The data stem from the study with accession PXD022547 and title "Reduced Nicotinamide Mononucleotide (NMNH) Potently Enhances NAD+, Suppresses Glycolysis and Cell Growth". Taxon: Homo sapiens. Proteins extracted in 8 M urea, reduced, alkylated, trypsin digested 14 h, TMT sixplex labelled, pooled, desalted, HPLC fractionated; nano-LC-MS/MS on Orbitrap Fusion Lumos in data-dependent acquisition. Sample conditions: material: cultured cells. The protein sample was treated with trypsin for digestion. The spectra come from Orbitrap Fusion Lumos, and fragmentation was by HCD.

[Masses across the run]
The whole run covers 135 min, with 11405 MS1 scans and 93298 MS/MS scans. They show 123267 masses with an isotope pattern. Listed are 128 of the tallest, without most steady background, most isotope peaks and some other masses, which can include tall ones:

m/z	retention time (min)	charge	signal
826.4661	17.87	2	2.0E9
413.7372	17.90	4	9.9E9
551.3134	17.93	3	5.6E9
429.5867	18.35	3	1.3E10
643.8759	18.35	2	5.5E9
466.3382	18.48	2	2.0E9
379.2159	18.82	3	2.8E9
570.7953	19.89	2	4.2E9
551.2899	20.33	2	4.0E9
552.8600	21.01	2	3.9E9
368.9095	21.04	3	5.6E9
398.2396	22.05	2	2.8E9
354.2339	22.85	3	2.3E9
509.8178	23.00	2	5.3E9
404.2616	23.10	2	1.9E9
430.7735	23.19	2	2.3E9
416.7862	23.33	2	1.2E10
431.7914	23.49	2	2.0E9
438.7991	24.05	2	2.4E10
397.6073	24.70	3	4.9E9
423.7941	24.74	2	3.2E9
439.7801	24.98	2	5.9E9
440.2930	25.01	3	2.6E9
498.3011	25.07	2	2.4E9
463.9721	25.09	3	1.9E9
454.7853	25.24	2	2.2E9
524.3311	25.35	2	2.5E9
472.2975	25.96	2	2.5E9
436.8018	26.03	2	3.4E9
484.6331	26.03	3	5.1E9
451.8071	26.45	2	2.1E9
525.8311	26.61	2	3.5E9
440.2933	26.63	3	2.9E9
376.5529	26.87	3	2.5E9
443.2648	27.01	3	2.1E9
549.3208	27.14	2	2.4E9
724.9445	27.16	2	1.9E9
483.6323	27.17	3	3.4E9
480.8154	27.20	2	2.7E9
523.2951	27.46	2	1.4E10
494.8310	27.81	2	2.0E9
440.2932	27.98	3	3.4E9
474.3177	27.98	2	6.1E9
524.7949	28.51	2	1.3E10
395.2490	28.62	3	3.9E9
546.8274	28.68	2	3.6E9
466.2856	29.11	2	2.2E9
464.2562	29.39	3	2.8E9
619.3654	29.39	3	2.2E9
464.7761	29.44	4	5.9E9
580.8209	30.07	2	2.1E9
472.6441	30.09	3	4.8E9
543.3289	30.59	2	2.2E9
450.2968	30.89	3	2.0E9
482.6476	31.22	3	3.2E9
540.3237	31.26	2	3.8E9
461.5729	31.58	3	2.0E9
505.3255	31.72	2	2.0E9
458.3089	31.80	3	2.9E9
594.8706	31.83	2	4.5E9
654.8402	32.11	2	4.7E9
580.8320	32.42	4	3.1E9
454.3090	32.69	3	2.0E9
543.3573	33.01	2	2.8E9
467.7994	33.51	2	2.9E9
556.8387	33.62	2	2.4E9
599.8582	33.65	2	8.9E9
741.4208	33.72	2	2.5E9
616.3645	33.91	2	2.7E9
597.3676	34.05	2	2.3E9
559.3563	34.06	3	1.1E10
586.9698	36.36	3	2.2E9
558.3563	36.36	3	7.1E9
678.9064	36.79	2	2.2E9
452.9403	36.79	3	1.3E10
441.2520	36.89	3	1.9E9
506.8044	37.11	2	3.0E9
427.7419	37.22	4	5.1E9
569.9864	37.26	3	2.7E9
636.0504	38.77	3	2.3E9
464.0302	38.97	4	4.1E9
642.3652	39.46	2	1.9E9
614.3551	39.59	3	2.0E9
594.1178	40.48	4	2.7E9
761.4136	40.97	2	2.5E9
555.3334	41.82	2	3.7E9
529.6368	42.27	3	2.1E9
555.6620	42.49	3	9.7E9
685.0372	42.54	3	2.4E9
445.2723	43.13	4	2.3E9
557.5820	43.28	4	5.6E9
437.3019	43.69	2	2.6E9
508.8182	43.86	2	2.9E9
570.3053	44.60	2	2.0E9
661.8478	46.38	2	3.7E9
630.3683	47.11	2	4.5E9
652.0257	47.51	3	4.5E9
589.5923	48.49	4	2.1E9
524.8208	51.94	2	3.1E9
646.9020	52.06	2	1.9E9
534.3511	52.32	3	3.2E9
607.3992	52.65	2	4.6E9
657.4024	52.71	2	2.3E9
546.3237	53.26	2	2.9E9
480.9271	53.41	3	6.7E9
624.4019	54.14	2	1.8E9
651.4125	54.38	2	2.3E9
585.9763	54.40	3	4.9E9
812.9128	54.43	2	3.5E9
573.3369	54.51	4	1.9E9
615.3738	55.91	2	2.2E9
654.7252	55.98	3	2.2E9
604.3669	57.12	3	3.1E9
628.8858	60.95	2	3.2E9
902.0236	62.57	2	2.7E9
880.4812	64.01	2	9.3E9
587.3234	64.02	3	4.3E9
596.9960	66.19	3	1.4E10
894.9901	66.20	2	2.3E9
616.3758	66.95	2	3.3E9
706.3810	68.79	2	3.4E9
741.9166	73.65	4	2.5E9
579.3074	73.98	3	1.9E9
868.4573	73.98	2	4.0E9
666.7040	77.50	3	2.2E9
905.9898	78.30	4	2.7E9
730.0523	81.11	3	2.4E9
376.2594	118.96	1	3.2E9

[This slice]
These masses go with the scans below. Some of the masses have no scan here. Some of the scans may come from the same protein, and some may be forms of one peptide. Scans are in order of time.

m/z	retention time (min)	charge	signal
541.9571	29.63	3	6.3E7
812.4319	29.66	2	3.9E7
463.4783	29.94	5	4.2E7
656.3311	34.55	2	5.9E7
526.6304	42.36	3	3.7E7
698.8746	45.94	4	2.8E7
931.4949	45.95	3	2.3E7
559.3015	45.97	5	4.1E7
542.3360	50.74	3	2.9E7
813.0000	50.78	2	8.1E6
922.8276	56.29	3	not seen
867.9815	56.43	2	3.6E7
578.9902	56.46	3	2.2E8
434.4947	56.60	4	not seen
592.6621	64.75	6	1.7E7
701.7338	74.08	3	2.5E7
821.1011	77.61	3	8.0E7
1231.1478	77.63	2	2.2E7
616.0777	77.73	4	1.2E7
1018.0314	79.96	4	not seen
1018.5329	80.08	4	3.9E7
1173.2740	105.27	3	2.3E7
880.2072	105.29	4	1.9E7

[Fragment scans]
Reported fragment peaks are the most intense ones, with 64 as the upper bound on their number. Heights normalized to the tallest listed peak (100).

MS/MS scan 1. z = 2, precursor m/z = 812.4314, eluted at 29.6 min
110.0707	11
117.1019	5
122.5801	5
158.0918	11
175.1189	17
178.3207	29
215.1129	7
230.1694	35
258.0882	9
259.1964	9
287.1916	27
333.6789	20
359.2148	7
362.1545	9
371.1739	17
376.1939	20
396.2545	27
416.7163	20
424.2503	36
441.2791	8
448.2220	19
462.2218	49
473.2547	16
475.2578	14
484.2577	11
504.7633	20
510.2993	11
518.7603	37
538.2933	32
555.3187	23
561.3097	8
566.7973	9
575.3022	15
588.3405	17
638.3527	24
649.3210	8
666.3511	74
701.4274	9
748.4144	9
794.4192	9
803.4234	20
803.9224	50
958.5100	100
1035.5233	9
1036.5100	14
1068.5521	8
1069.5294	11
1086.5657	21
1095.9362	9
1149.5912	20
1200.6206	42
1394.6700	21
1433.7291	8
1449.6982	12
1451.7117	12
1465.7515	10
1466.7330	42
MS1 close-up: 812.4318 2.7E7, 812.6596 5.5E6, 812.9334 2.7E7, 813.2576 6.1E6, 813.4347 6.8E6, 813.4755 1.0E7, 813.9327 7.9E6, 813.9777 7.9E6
Peak identities:
* 175.1189 = y1
* 376.1939 = y4
* 475.2578 = y5
* 588.3405 = y6
* 701.4274 = y7
* 958.5100 = y9
* 1086.5657 = y10
* 1200.6206 = y11
* 287.1916 = b1
* 424.2503 = b2
* 538.2933 = b3
* 666.3511 = b4
* 462.2218 = b6++
* 1036.5100 = b7
* 518.7603 = b7++
* 1149.5912 = b8
* 575.3022 = b8++
* 158.0918 = y1-NH3
* 215.1129 = y2-NH3
* 1068.5521 = y10-H2O
* 1069.5294 = y10-NH3
* 649.3210 = b4-NH3
* 566.7973 = b8-NH3++
* 259.1964 = a1
* 396.2545 = a2
* 510.2993 = a3
* 638.3527 = a4
* 803.4234 = parent-H2O++
* 803.9224 = parent-NH3++
* 258.0882 = internal-PC[Carbamidomethyl]
* 371.1739 = internal-PC[Carbamidomethyl]L
* 484.2577 = internal-PC[Carbamidomethyl]LL
* 110.0707 = immonium H
* 230.1694 = tag ion
Top candidate: [TMT6plex]-GHNQPC[Carbamidomethyl]LLVGSGR (prob. 0.99)
From: Multifunctional protein CAD (CAD, P27708)

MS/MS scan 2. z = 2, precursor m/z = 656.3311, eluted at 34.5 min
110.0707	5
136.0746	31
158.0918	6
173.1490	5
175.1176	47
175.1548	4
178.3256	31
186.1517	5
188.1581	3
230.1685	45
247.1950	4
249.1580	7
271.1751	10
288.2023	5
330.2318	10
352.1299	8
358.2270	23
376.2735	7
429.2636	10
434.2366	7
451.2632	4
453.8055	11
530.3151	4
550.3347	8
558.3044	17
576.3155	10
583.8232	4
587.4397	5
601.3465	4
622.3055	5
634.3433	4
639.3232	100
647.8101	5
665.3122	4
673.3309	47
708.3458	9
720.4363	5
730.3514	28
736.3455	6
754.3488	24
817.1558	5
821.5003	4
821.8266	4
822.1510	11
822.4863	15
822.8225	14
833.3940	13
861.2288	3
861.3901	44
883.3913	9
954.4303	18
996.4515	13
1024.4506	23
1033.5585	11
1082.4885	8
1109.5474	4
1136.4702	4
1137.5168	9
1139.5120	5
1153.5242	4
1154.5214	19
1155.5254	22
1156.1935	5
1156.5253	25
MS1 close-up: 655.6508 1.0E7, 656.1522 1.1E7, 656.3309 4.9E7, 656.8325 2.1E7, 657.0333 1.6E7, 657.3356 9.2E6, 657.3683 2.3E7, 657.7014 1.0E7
Peak identities:
* 175.1176 = y1
* 288.2023 = y2
* 451.2632 = y3
* 639.3232 = y5
* 754.3488 = y6
* 883.3913 = y7
* 954.4303 = y8
* 358.2270 = b1
* 429.2636 = b2
* 558.3044 = b3
* 673.3309 = b4
* 730.3514 = b5
* 861.3901 = b6
* 1024.4506 = b7
* 158.0918 = y1-NH3
* 271.1751 = y2-NH3
* 434.2366 = y3-NH3
* 330.2318 = a1
* 530.3151 = a3
* 833.3940 = a6
* 996.4515 = a7
* 647.8101 = parent-NH3++
* 352.1299 = internal-GMY
* 136.0746 = immonium Y
* 230.1685 = tag ion
Top candidate: [TMT6plex]-QAEN[Deamidated]GMYIR (prob. 0.99)
From: Multifunctional protein CAD (CAD, P27708)

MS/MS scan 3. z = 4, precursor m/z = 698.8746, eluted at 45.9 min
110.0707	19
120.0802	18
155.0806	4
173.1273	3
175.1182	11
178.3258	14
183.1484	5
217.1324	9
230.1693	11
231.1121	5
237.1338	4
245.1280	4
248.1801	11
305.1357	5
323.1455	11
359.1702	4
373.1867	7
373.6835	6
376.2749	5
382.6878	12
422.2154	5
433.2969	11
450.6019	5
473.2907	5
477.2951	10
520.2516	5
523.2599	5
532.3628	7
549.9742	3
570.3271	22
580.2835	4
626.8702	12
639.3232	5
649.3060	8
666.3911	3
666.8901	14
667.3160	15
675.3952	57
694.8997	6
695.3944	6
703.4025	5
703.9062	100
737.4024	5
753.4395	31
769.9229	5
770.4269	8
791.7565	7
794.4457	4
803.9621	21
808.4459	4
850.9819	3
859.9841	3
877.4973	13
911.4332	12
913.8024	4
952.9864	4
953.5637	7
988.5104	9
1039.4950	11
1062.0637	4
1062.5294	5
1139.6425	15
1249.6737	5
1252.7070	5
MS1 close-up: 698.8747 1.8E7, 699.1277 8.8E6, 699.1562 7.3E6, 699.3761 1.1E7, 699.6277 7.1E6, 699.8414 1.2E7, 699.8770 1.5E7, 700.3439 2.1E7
Peak identities:
* 175.1182 = y1
* 477.2951 = y7++
* 1139.6425 = y9
* 570.3271 = y9++
* 626.8702 = y10++
* 675.3952 = y11++
* 450.6019 = y11+++
* 703.9062 = y12++
* 753.4395 = y13++
* 803.9621 = y14++
* 877.4973 = y15++
* 323.1455 = b3
* 422.2154 = b4
* 523.2599 = b5
* 580.2835 = b6
* 667.3160 = b7
* 382.6878 = b8++
* 911.4332 = b9
* 1039.4950 = b10
* 520.2516 = b10++
* 666.3911 = y11-H2O++
* 694.8997 = y12-H2O++
* 695.3944 = y12-NH3++
* 305.1357 = b3-H2O
* 649.3060 = b7-H2O
* 373.6835 = b8-H2O++
* 639.3232 = a7
* 155.0806 = internal-GP
* 217.1324 = internal-PF-CO
* 237.1338 = internal-HV
* 245.1280 = internal-PF
* 373.1867 = internal-PFQ
* 110.0707 = immonium H
* 120.0802 = immonium F
* 230.1693 = tag ion
Top candidate: GQHVTGSPFQFTVGPLGEGGAHK[TMT6plex]VR (prob. 0.99)
From: Filamin-B (FLNB, O75369)

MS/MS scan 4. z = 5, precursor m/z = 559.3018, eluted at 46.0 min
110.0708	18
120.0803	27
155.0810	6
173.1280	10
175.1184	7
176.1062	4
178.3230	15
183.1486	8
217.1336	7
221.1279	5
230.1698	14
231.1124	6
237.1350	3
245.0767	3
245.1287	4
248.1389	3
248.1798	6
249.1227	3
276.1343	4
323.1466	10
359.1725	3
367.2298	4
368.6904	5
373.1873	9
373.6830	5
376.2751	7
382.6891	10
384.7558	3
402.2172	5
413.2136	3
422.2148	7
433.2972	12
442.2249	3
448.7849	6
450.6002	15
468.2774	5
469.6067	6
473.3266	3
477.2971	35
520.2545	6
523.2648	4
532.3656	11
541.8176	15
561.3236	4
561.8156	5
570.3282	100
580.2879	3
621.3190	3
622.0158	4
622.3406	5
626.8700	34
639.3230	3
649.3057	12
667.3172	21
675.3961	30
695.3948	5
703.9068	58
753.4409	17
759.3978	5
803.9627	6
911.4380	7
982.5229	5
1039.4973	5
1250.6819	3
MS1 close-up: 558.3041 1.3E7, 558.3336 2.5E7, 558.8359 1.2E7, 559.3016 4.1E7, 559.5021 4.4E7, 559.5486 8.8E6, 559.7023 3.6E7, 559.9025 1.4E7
Same neutral mass as scan 3, in a different charge state and at about the same time. Recurring here: scan 3's y7++, y9++, y10++, y11++, y11+++, y12++, y13++ and y14++.
Peak identities:
* 175.1184 = y1
* 384.7558 = y4++
* 448.7849 = y6++
* 477.2971 = y7++
* 541.8176 = y8++
* 570.3282 = y9++
* 626.8700 = y10++
* 675.3961 = y11++
* 450.6002 = y11+++
* 703.9068 = y12++
* 469.6067 = y12+++
* 753.4409 = y13++
* 803.9627 = y14++
* 323.1466 = b3
* 422.2148 = b4
* 523.2648 = b5
* 580.2879 = b6
* 667.3172 = b7
* 382.6891 = b8++
* 911.4380 = b9
* 1039.4973 = b10
* 520.2545 = b10++
* 561.3236 = y9-H2O++
* 561.8156 = y9-NH3++
* 695.3948 = y12-NH3++
* 649.3057 = b7-H2O
* 373.6830 = b8-H2O++
* 639.3230 = a7
* 155.0810 = internal-GP
* 217.1336 = internal-PF-CO
* 221.1279 = internal-FT-CO
* 231.1124 = internal-FT-H2O
* 237.1350 = internal-HV
* 245.1287 = internal-PF
* 248.1389 = internal-FQ-CO
* 249.1227 = internal-FT
* 276.1343 = internal-FQ
* 373.1873 = internal-PFQ
* 110.0708 = immonium H
* 120.0803 = immonium F
* 230.1698 = tag ion
Top candidate: GQHVTGSPFQFTVGPLGEGGAHK[TMT6plex]VR (prob. 0.99)
From: Filamin-B (FLNB, O75369)

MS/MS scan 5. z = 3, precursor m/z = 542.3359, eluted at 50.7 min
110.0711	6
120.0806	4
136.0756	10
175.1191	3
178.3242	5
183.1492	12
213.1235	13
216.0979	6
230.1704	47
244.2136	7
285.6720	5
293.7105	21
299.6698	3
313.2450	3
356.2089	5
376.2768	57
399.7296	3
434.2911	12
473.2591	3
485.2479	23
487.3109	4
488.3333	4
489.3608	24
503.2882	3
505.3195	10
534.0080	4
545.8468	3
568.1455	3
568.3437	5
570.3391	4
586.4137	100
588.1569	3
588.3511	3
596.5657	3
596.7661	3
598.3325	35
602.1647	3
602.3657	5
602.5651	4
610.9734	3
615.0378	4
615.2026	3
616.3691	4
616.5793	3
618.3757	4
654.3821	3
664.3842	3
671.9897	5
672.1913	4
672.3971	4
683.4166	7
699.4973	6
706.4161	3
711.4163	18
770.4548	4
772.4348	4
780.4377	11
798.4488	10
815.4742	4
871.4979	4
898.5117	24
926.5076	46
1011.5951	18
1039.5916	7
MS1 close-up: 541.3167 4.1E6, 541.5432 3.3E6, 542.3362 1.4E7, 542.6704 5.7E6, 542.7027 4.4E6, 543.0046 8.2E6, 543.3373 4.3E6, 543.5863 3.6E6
Peak identities:
* 376.2768 = y1
* 489.3608 = y2
* 586.4137 = y3
* 293.7105 = y3++
* 699.4973 = y4
* 356.2089 = b3
* 485.2479 = b4
* 598.3325 = b5
* 299.6698 = b5++
* 711.4163 = b6
* 798.4488 = b7
* 399.7296 = b7++
* 926.5076 = b8
* 1039.5916 = b9
* 780.4377 = b7-H2O
* 616.3691 = b11-H2O++
* 570.3391 = a5
* 683.4166 = a6
* 770.4548 = a7
* 898.5117 = a8
* 1011.5951 = a9
* 216.0979 = internal-SQ
* 230.1704 = tag ion
Top candidate: RAQEILSQLPIK[TMT6plex] (prob. 0.99)
From: Glutaredoxin-1 (GLRX, P35754)

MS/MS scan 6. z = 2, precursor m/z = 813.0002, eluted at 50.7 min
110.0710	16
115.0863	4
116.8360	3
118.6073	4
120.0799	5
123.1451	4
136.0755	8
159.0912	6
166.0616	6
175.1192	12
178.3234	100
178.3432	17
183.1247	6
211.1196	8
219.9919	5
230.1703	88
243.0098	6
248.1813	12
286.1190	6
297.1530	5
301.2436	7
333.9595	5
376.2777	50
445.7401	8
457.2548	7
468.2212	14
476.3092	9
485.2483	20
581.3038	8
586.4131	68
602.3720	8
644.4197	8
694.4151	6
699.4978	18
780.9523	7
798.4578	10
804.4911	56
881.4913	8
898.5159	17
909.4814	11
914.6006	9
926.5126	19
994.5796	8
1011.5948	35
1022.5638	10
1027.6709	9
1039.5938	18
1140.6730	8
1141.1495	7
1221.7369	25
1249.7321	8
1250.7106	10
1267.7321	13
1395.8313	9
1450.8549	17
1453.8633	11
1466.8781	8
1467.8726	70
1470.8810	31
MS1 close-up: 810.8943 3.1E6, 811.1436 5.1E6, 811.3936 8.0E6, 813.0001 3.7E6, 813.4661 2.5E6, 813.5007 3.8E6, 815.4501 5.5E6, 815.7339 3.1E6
The same neutral mass as scan 5, in a different charge state and at about the same time. Shared peaks include that scan's b4, b7, b8, b9, y1, y3 and y4.
Peak identities:
* 376.2777 = y1
* 586.4131 = y3
* 699.4978 = y4
* 914.6006 = y6
* 1027.6709 = y7
* 485.2483 = b4
* 798.4578 = b7
* 926.5126 = b8
* 1039.5938 = b9
* 1249.7321 = b11
* 211.1196 = b2-NH3
* 468.2212 = b4-NH3
* 581.3038 = b5-NH3
* 909.4814 = b8-NH3
* 1022.5638 = b9-NH3
* 457.2548 = a4
* 898.5159 = a8
* 1011.5948 = a9
* 1221.7369 = a11
* 804.4911 = parent-NH3++
* 230.1703 = tag ion
Top candidate: RAQEILSQLPIK[TMT6plex] (prob. 0.99)
From: Glutaredoxin-1 (GLRX, P35754)

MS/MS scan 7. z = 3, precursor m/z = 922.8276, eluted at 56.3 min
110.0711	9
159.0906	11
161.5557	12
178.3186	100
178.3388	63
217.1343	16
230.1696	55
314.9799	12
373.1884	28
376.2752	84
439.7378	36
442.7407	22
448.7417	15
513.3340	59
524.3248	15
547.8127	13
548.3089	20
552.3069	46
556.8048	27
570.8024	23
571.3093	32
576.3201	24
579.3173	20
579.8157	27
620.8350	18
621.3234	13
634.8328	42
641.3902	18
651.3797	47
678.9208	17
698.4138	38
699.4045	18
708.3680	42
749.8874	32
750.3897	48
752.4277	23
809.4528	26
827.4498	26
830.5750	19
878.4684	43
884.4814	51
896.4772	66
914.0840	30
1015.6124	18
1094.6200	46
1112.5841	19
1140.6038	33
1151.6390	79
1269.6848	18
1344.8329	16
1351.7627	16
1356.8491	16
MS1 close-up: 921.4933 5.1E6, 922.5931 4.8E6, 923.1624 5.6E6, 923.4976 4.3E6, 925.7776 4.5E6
Peak identities:
* 376.2752 = y1
* 513.3340 = y2
* 641.3902 = y4
* 698.4138 = y5
* 827.4498 = y6
* 884.4814 = y7
* 442.7407 = y7++
* 1094.6200 = y9
* 547.8127 = y9++
* 1151.6390 = y10
* 576.3201 = y10++
* 1351.7627 = y12
* 552.3069 = b3
* 651.3797 = b4
* 752.4277 = b5
* 809.4528 = b6
* 896.4772 = b7
* 448.7417 = b7++
* 1140.6038 = b9
* 570.8024 = b9++
* 634.8328 = b10++
* 708.3680 = b11++
* 878.4684 = b7-H2O
* 439.7378 = b7-H2O++
* 749.8874 = b12-H2O++
* 750.3897 = b12-NH3++
* 373.1884 = internal-PFQ
* 110.0711 = immonium H
* 230.1696 = tag ion
* 571.3093 = b9++ 13C
Top candidate: [TMT6plex]-GQHVTGSPFQFTVGPLGEGGAHK[TMT6plex] (prob. 0.99)
From: Filamin-B (FLNB, O75369)

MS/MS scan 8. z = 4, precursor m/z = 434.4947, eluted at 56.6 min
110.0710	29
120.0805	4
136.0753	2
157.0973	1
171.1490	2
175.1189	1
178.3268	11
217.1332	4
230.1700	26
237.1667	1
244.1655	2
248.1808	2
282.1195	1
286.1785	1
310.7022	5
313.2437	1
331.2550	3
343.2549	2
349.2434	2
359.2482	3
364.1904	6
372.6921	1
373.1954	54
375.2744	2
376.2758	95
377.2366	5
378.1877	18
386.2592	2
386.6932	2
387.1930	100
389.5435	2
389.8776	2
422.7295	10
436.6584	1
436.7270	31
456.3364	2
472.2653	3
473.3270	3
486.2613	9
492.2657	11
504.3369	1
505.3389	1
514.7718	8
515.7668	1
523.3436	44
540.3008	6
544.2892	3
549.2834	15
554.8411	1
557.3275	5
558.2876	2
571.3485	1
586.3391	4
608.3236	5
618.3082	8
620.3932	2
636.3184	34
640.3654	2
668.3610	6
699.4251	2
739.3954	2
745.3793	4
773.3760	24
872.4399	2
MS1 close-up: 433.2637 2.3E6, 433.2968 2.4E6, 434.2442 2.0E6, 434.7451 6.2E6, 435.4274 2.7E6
Peak identities:
* 376.2758 = y1
* 523.3436 = y2
* 620.3932 = y3
* 310.7022 = y3++
* 377.2366 = b1
* 492.2657 = b2
* 549.2834 = b3
* 636.3184 = b4
* 773.3760 = b5
* 387.1930 = b5++
* 872.4399 = b6
* 436.7270 = b6++
* 486.2613 = b7++
* 514.7718 = b8++
* 558.2876 = b9++
* 359.2482 = y1-NH3
* 618.3082 = b4-H2O
* 378.1877 = b5-H2O++
* 349.2434 = a1
* 608.3236 = a4
* 745.3793 = a5
* 157.0973 = internal-VG
* 282.1195 = internal-GSH
* 110.0710 = immonium H
* 120.0805 = immonium F
* 230.1700 = tag ion
Top candidate: [TMT6plex]-FN[Deamidated]GSHVVGSPFK[TMT6plex] (prob. 0.99)
From: Filamin-B (FLNB, O75369)

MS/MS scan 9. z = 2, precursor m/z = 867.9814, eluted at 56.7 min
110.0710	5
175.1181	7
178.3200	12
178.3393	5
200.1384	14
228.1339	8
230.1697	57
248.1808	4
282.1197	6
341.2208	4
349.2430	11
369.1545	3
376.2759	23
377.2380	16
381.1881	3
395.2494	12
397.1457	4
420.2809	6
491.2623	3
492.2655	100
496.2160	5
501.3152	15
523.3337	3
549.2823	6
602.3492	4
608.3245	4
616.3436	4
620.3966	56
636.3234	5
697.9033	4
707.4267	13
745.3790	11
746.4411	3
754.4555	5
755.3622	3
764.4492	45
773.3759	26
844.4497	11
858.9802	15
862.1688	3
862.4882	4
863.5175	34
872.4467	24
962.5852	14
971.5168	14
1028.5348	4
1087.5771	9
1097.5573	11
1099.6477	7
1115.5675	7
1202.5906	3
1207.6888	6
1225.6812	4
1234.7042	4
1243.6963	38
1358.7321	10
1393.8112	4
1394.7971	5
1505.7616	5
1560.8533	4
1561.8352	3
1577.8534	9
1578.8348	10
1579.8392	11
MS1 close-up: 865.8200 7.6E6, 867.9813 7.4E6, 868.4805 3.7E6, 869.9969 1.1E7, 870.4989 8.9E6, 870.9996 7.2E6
Same neutral mass as scan 8, in a different charge state and at about the same time. The peaks in common include scan 8's b1, b2, b3, b4, b5, b6, y1 and y3.
Peak identities:
* 376.2759 = y1
* 620.3966 = y3
* 707.4267 = y4
* 764.4492 = y5
* 863.5175 = y6
* 962.5852 = y7
* 1099.6477 = y8
* 1243.6963 = y10
* 1358.7321 = y11
* 377.2380 = b1
* 492.2655 = b2
* 549.2823 = b3
* 636.3234 = b4
* 773.3759 = b5
* 872.4467 = b6
* 971.5168 = b7
* 1028.5348 = b8
* 1115.5675 = b9
* 746.4411 = y5-H2O
* 1225.6812 = y10-H2O
* 755.3622 = b5-H2O
* 1097.5573 = b9-H2O
* 349.2430 = a1
* 608.3245 = a4
* 745.3790 = a5
* 844.4497 = a6
* 1087.5771 = a9
* 858.9802 = parent-H2O++
* 282.1197 = internal-GSH
* 381.1881 = internal-GSHV
* 397.1457 = internal-N[Deamidated]GSH
* 110.0710 = immonium H
* 230.1697 = tag ion
Top candidate: [TMT6plex]-FN[Deamidated]GSHVVGSPFK[TMT6plex] (prob. 0.99)
From: Filamin-B (FLNB, O75369)

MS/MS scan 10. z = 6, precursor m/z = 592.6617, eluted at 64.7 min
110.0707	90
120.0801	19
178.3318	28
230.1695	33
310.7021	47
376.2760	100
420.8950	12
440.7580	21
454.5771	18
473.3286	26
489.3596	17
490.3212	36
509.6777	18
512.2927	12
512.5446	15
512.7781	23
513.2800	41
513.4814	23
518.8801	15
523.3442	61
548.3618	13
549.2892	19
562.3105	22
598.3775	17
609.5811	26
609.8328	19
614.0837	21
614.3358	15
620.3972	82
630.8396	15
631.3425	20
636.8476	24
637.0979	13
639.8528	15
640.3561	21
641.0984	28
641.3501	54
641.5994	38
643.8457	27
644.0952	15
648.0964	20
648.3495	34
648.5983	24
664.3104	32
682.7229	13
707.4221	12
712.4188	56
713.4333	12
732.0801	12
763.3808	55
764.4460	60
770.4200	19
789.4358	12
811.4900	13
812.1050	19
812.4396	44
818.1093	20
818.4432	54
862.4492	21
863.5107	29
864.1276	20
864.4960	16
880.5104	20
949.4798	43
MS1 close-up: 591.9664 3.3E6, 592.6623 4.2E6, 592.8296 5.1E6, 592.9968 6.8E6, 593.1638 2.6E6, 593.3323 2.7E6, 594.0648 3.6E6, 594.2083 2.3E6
Against scan 8, this peptide measures about 1815.98 Da heavier. The peaks in common include that scan's y1, y2, y3 and y3++.
Peak identities:
* 376.2760 = y1
* 523.3442 = y2
* 620.3972 = y3
* 310.7021 = y3++
* 707.4221 = y4
* 764.4460 = y5
* 863.5107 = y6
* 490.3212 = b2
* 512.7781 = b7++
* 562.3105 = b8++
* 630.8396 = b9++
* 420.8950 = b9+++
* 454.5771 = b10+++
* 682.7229 = b14+++
* 818.1093 = b18+++
* 110.0707 = immonium H
* 120.0801 = immonium F
* 230.1695 = tag ion
* 631.3425 = b9++ 13C
* 818.4432 = b18+++ 13C
Top candidate: [TMT6plex]-FIPHENGVHTIDVK[TMT6plex]FN[Deamidated]GSHVVGSPFK[TMT6plex] (prob. 0.75) / something else (prob. 0.25)
From: Filamin-B (FLNB, O75369), if the peptide is right

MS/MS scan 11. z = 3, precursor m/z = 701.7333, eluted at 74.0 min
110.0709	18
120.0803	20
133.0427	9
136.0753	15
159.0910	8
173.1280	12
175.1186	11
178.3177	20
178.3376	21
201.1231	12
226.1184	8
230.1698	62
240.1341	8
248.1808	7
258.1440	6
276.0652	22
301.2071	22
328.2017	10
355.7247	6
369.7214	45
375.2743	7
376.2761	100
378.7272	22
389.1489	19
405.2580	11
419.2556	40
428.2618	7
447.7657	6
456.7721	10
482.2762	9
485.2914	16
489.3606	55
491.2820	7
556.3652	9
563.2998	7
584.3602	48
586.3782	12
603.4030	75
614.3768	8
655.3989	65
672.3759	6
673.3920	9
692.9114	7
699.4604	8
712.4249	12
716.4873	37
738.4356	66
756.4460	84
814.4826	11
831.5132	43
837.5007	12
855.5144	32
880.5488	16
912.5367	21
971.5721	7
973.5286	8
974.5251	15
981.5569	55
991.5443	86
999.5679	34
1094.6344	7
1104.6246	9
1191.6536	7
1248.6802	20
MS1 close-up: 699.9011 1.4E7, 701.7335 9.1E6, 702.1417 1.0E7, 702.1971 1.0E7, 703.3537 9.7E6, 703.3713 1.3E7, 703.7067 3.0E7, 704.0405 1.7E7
Peak identities:
* 376.2761 = y1
* 489.3606 = y2
* 603.4030 = y3
* 716.4873 = y4
* 831.5132 = y5
* 991.5443 = y6
* 1104.6246 = y7
* 1191.6536 = y8
* 1248.6802 = y9
* 301.2071 = b1
* 485.2914 = b3
* 584.3602 = b4
* 655.3989 = b5
* 756.4460 = b6
* 855.5144 = b7
* 912.5367 = b8
* 999.5679 = b9
* 586.3782 = y3-NH3
* 699.4604 = y4-NH3
* 814.4826 = y5-NH3
* 973.5286 = y6-H2O
* 974.5251 = y6-NH3
* 738.4356 = b6-H2O
* 837.5007 = b7-H2O
* 981.5569 = b9-H2O
* 1094.6344 = b10-H2O
* 556.3652 = a4
* 971.5721 = a9
* 173.1280 = internal-TV-CO
* 201.1231 = internal-TV
* 240.1341 = internal-SVA-H2O
* 258.1440 = internal-SVA
* 276.0652 = internal-C[Carbamidomethyl]D
* 389.1489 = internal-IC[Carbamidomethyl]D
* 133.0427 = immonium C(cam)
* 230.1698 = tag ion
Top candidate: [TMT6plex]-APSVATVGSIC[Carbamidomethyl]DLNLK[TMT6plex] (prob. 0.99)
From: Filamin-B (FLNB, O75369)

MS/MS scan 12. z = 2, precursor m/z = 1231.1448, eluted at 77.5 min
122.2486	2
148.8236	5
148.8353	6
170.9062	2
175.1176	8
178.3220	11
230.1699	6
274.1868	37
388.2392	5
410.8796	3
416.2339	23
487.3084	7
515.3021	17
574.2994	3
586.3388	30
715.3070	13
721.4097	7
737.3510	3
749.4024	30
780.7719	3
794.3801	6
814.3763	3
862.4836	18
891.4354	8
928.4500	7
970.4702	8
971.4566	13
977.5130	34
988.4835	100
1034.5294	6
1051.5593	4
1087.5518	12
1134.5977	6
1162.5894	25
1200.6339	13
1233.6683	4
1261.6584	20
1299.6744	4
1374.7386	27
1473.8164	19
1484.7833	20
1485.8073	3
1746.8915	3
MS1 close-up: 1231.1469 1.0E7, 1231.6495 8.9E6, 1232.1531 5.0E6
Peak identities:
* 175.1176 = y1
* 274.1868 = y2
* 574.2994 = y5
* 737.3510 = y6
* 794.3801 = y7
* 891.4354 = y8
* 988.4835 = y9
* 1087.5518 = y10
* 1200.6339 = y11
* 1484.7833 = y14
* 416.2339 = b2
* 515.3021 = b3
* 586.3388 = b4
* 749.4024 = b5
* 862.4836 = b6
* 977.5130 = b7
* 1034.5294 = b8
* 1162.5894 = b9
* 1261.6584 = b10
* 1374.7386 = b11
* 1473.8164 = b12
* 970.4702 = y9-H2O
* 971.4566 = y9-NH3
* 388.2392 = a2
* 487.3084 = a3
* 721.4097 = a5
* 1134.5977 = a9
* 1233.6683 = a10
* 230.1699 = tag ion
Top candidate: [TMT6plex]-GEVAYIDGQVLVPPGYGQDVR (prob. 0.99)
From: Multifunctional protein CAD (CAD, P27708)

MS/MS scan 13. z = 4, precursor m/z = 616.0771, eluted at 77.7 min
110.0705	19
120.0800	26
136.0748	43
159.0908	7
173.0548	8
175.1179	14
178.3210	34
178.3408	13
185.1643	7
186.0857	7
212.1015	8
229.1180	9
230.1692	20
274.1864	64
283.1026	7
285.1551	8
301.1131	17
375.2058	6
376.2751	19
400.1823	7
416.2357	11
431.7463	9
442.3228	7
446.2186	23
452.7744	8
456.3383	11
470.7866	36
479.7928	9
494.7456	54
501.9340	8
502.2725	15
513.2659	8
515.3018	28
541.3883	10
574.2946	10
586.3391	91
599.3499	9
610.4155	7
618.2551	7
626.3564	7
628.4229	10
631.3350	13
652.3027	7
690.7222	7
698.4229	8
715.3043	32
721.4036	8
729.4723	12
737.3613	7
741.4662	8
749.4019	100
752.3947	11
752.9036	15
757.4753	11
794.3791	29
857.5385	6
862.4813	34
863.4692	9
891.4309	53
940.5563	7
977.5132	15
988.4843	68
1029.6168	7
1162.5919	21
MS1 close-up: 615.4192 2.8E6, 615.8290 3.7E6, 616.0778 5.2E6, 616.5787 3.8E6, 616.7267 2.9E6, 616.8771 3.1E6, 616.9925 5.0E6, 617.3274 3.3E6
The same neutral mass as scan 12, in a different charge state and at about the same time. Shared peaks include scan 12's b9, y1, y2, y5, y6, y7, y8 and y9.
Peak identities:
* 175.1179 = y1
* 274.1864 = y2
* 574.2946 = y5
* 737.3613 = y6
* 794.3791 = y7
* 891.4309 = y8
* 446.2186 = y8++
* 988.4843 = y9
* 494.7456 = y9++
* 416.2357 = b2
* 515.3018 = b3
* 586.3391 = b4
* 749.4019 = b5
* 862.4813 = b6
* 977.5132 = b7
* 1162.5919 = b9
* 721.4036 = a5
* 173.0548 = internal-DG
* 186.0857 = internal-GQ
* 229.1180 = internal-EV
* 285.1551 = internal-GQV
* 301.1131 = internal-DGQ
* 400.1823 = internal-DGQV
* 618.2551 = internal-PGYGQD
* 136.0748 = immonium Y
* 230.1692 = tag ion
Top candidate: [TMT6plex]-GEVAYIDGQVLVPPGYGQDVR (prob. 0.99)
From: Multifunctional protein CAD (CAD, P27708)

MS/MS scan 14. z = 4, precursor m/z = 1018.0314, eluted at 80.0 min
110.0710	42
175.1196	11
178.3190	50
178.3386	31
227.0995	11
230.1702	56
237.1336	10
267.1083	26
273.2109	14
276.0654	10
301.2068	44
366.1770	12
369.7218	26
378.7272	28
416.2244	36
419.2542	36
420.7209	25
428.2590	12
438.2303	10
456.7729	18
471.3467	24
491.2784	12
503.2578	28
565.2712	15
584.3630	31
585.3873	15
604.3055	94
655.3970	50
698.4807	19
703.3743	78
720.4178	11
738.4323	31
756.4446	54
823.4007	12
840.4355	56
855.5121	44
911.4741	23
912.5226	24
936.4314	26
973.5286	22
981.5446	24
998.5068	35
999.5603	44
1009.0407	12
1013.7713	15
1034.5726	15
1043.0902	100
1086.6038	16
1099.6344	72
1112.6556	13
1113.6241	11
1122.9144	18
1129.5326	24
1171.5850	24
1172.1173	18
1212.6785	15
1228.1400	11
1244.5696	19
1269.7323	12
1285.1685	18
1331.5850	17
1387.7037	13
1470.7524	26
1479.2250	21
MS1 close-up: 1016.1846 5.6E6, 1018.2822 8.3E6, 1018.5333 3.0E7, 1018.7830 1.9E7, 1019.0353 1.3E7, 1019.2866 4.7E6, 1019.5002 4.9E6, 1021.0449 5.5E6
Relative to scan 11, this peptide measures about 1965.92 Da heavier. The peaks in common include that scan's b1, b4, b5, b6, b7, b8 and b9.
Peak identities:
* 175.1196 = y1
* 416.2244 = y4
* 503.2578 = y5
* 604.3055 = y6
* 703.3743 = y7
* 840.4355 = y8
* 420.7209 = y8++
* 911.4741 = y9
* 998.5068 = y10
* 1129.5326 = y11
* 565.2712 = y11++
* 1244.5696 = y12
* 1331.5850 = y13
* 936.4314 = y18++
* 1171.5850 = y20++
* 1228.1400 = y21++
* 1285.1685 = y22++
* 1479.2250 = y25++
* 301.2068 = b1
* 584.3630 = b4
* 655.3970 = b5
* 756.4446 = b6
* 855.5121 = b7
* 912.5226 = b8
* 999.5603 = b9
* 1112.6556 = b10
* 1387.7037 = b12
* 1043.0902 = b16++
* 1099.6344 = b17++
* 1212.6785 = b19++
* 1122.9144 = b28+++
* 823.4007 = y8-NH3
* 738.4323 = b6-H2O
* 981.5446 = b9-H2O
* 1034.5726 = b16-NH3++
* 273.2109 = a1
* 1013.7713 = parent-NH3++++
* 237.1336 = internal-HV
* 276.0654 = internal-C[Carbamidomethyl]D
* 471.3467 = internal-LK[TMT6plex]
* 585.3873 = internal-NLK[TMT6plex]
* 698.4807 = internal-LNLK[TMT6plex]
* 110.0710 = immonium H
* 230.1702 = tag ion
Top candidate: [TMT6plex]-APSVATVGSIC[Carbamidomethyl]DLNLK[TMT6plex]IPEINSSDMSAHVTSPSGR (prob. 0.99)
From: Filamin-B (FLNB, O75369)

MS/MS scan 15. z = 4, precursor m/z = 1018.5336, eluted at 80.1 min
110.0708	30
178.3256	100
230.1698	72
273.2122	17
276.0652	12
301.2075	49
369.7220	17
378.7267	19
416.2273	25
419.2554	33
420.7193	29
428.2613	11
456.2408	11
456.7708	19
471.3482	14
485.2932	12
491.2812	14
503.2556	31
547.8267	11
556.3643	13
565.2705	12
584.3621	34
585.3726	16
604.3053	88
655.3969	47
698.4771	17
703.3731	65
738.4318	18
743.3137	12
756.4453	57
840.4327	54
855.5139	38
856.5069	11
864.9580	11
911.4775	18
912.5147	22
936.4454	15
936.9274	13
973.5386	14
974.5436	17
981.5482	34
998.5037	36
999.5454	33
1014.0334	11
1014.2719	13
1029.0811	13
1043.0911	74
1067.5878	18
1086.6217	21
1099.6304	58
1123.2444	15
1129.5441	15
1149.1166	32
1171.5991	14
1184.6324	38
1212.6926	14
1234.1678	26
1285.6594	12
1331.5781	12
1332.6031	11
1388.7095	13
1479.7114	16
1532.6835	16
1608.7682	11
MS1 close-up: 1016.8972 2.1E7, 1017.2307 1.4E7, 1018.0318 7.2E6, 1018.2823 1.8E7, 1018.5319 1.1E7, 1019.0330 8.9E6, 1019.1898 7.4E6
Peak identities:
* 416.2273 = y4
* 503.2556 = y5
* 604.3053 = y6
* 703.3731 = y7
* 840.4327 = y8
* 420.7193 = y8++
* 911.4775 = y9
* 456.2408 = y9++
* 998.5037 = y10
* 1129.5441 = y11
* 565.2705 = y11++
* 1532.6835 = y15
* 1171.5991 = y20++
* 301.2075 = b1
* 485.2932 = b3
* 584.3621 = b4
* 655.3969 = b5
* 756.4453 = b6
* 855.5139 = b7
* 1043.0911 = b16++
* 1099.6304 = b17++
* 1212.6926 = b19++
* 738.4318 = b6-H2O
* 981.5482 = b9-H2O
* 273.2122 = a1
* 556.3643 = a4
* 276.0652 = internal-C[Carbamidomethyl]D
* 471.3482 = internal-LK[TMT6plex]
* 698.4771 = internal-LNLK[TMT6plex]
* 110.0708 = immonium H
* 230.1698 = tag ion
Top candidate: [TMT6plex]-APSVATVGSIC[Carbamidomethyl]DLNLK[TMT6plex]IPEINSSDMSAHVTSPSGR with an M+2 precursor (prob. 0.99)
From: Filamin-B (FLNB, O75369)

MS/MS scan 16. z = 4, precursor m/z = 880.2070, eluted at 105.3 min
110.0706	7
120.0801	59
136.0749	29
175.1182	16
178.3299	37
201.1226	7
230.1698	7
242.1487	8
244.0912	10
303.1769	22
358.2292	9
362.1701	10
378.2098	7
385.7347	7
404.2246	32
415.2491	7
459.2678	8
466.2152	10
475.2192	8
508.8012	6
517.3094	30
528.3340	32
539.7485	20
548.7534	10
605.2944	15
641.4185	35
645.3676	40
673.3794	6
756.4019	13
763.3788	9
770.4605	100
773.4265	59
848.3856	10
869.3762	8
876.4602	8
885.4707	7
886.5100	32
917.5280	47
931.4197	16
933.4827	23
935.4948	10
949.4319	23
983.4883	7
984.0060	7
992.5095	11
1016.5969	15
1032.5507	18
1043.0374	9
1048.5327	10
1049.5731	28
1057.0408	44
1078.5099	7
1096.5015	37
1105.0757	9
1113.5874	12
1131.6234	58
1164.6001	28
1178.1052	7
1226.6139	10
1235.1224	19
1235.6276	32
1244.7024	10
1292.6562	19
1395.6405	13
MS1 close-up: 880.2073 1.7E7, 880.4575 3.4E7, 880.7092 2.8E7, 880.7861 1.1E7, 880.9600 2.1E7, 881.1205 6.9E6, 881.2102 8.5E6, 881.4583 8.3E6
Peak identities:
* 175.1182 = y1
* 303.1769 = y3
* 404.2246 = y4
* 517.3094 = y5
* 645.3676 = y6
* 773.4265 = y7
* 886.5100 = y8
* 1049.5731 = y9
* 1164.6001 = y10
* 1292.6562 = y11
* 358.2292 = b1
* 415.2491 = b2
* 528.3340 = b3
* 641.4185 = b4
* 770.4605 = b5
* 917.5280 = b6
* 1016.5969 = b7
* 1131.6234 = b8
* 1244.7024 = b9
* 935.4948 = b15++
* 1057.0408 = b17++
* 1113.5874 = b18++
* 1235.1224 = b20++
* 756.4019 = y7-NH3
* 378.2098 = y7-H2O++
* 1032.5507 = y9-NH3
* 876.4602 = b14-NH3++
* 984.0060 = b16-NH3++
* 1048.5327 = b17-NH3++
* 1105.0757 = b18-NH3++
* 1226.6139 = b20-NH3++
* 242.1487 = internal-IQ
* 244.0912 = internal-NE
* 362.1701 = internal-FVD
* 110.0706 = immonium H
* 120.0801 = immonium F
* 136.0749 = immonium Y
* 230.1698 = tag ion
* 1235.6276 = b20++ 13C
Top candidate: [TMT6plex]-QGLLEFVDITATNHTNEIQDYLQQLTGAR (prob. 0.99)
From: Glutaredoxin-1 (GLRX, P35754)

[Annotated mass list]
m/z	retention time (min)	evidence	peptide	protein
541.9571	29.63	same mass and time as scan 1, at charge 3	[TMT6plex]-GHNQPC[Carbamidomethyl]LLVGSGR	CAD
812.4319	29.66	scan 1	[TMT6plex]-GHNQPC[Carbamidomethyl]LLVGSGR	CAD
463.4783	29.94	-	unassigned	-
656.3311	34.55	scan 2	[TMT6plex]-QAEN[Deamidated]GMYIR	CAD
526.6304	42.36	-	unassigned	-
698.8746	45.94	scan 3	GQHVTGSPFQFTVGPLGEGGAHK[TMT6plex]VR	FLNB
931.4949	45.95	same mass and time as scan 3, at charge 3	GQHVTGSPFQFTVGPLGEGGAHK[TMT6plex]VR	FLNB
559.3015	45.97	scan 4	GQHVTGSPFQFTVGPLGEGGAHK[TMT6plex]VR	FLNB
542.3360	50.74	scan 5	RAQEILSQLPIK[TMT6plex]	GLRX
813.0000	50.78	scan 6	RAQEILSQLPIK[TMT6plex]	GLRX
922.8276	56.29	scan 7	[TMT6plex]-GQHVTGSPFQFTVGPLGEGGAHK[TMT6plex]	FLNB
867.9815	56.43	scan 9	[TMT6plex]-FN[Deamidated]GSHVVGSPFK[TMT6plex]	FLNB
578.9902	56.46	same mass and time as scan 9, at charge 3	[TMT6plex]-FN[Deamidated]GSHVVGSPFK[TMT6plex]	FLNB
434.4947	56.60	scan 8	[TMT6plex]-FN[Deamidated]GSHVVGSPFK[TMT6plex]	FLNB
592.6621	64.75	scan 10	[TMT6plex]-FIPHENGVHTIDVK[TMT6plex]FN[Deamidated]GSHVVGSPFK[TMT6plex] (uncertain)	FLNB, if the peptide is right
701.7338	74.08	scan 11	[TMT6plex]-APSVATVGSIC[Carbamidomethyl]DLNLK[TMT6plex]	FLNB
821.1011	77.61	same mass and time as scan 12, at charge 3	[TMT6plex]-GEVAYIDGQVLVPPGYGQDVR	CAD
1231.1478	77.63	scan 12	[TMT6plex]-GEVAYIDGQVLVPPGYGQDVR	CAD
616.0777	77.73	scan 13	[TMT6plex]-GEVAYIDGQVLVPPGYGQDVR	CAD
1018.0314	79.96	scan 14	[TMT6plex]-APSVATVGSIC[Carbamidomethyl]DLNLK[TMT6plex]IPEINSSDMSAHVTSPSGR	FLNB
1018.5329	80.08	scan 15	[TMT6plex]-APSVATVGSIC[Carbamidomethyl]DLNLK[TMT6plex]IPEINSSDMSAHVTSPSGR with an M+2 precursor	FLNB
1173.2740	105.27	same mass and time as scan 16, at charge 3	[TMT6plex]-QGLLEFVDITATNHTNEIQDYLQQLTGAR	GLRX
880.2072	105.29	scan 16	[TMT6plex]-QGLLEFVDITATNHTNEIQDYLQQLTGAR	GLRX

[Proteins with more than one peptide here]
- Scans 1, 2, 12 and 13: 3 peptides of Multifunctional protein CAD (CAD, P27708). These scans cover residues 275-287, 1790-1810 and 2206-2214 of its 2225 residues.
- Scans 3, 4, 7, 8, 9, 11, 14 and 15: 5 peptides of Filamin-B (FLNB, O75369). These scans cover residues 2105-2139, 2173-2197 and 2361-2372 of its 2602 residues. Scan 10 may belong here too.
- Scans 5, 6 and 16: 2 peptides of Glutaredoxin-1 (GLRX, P35754). These scans cover residues 28-68 of its 106 residues.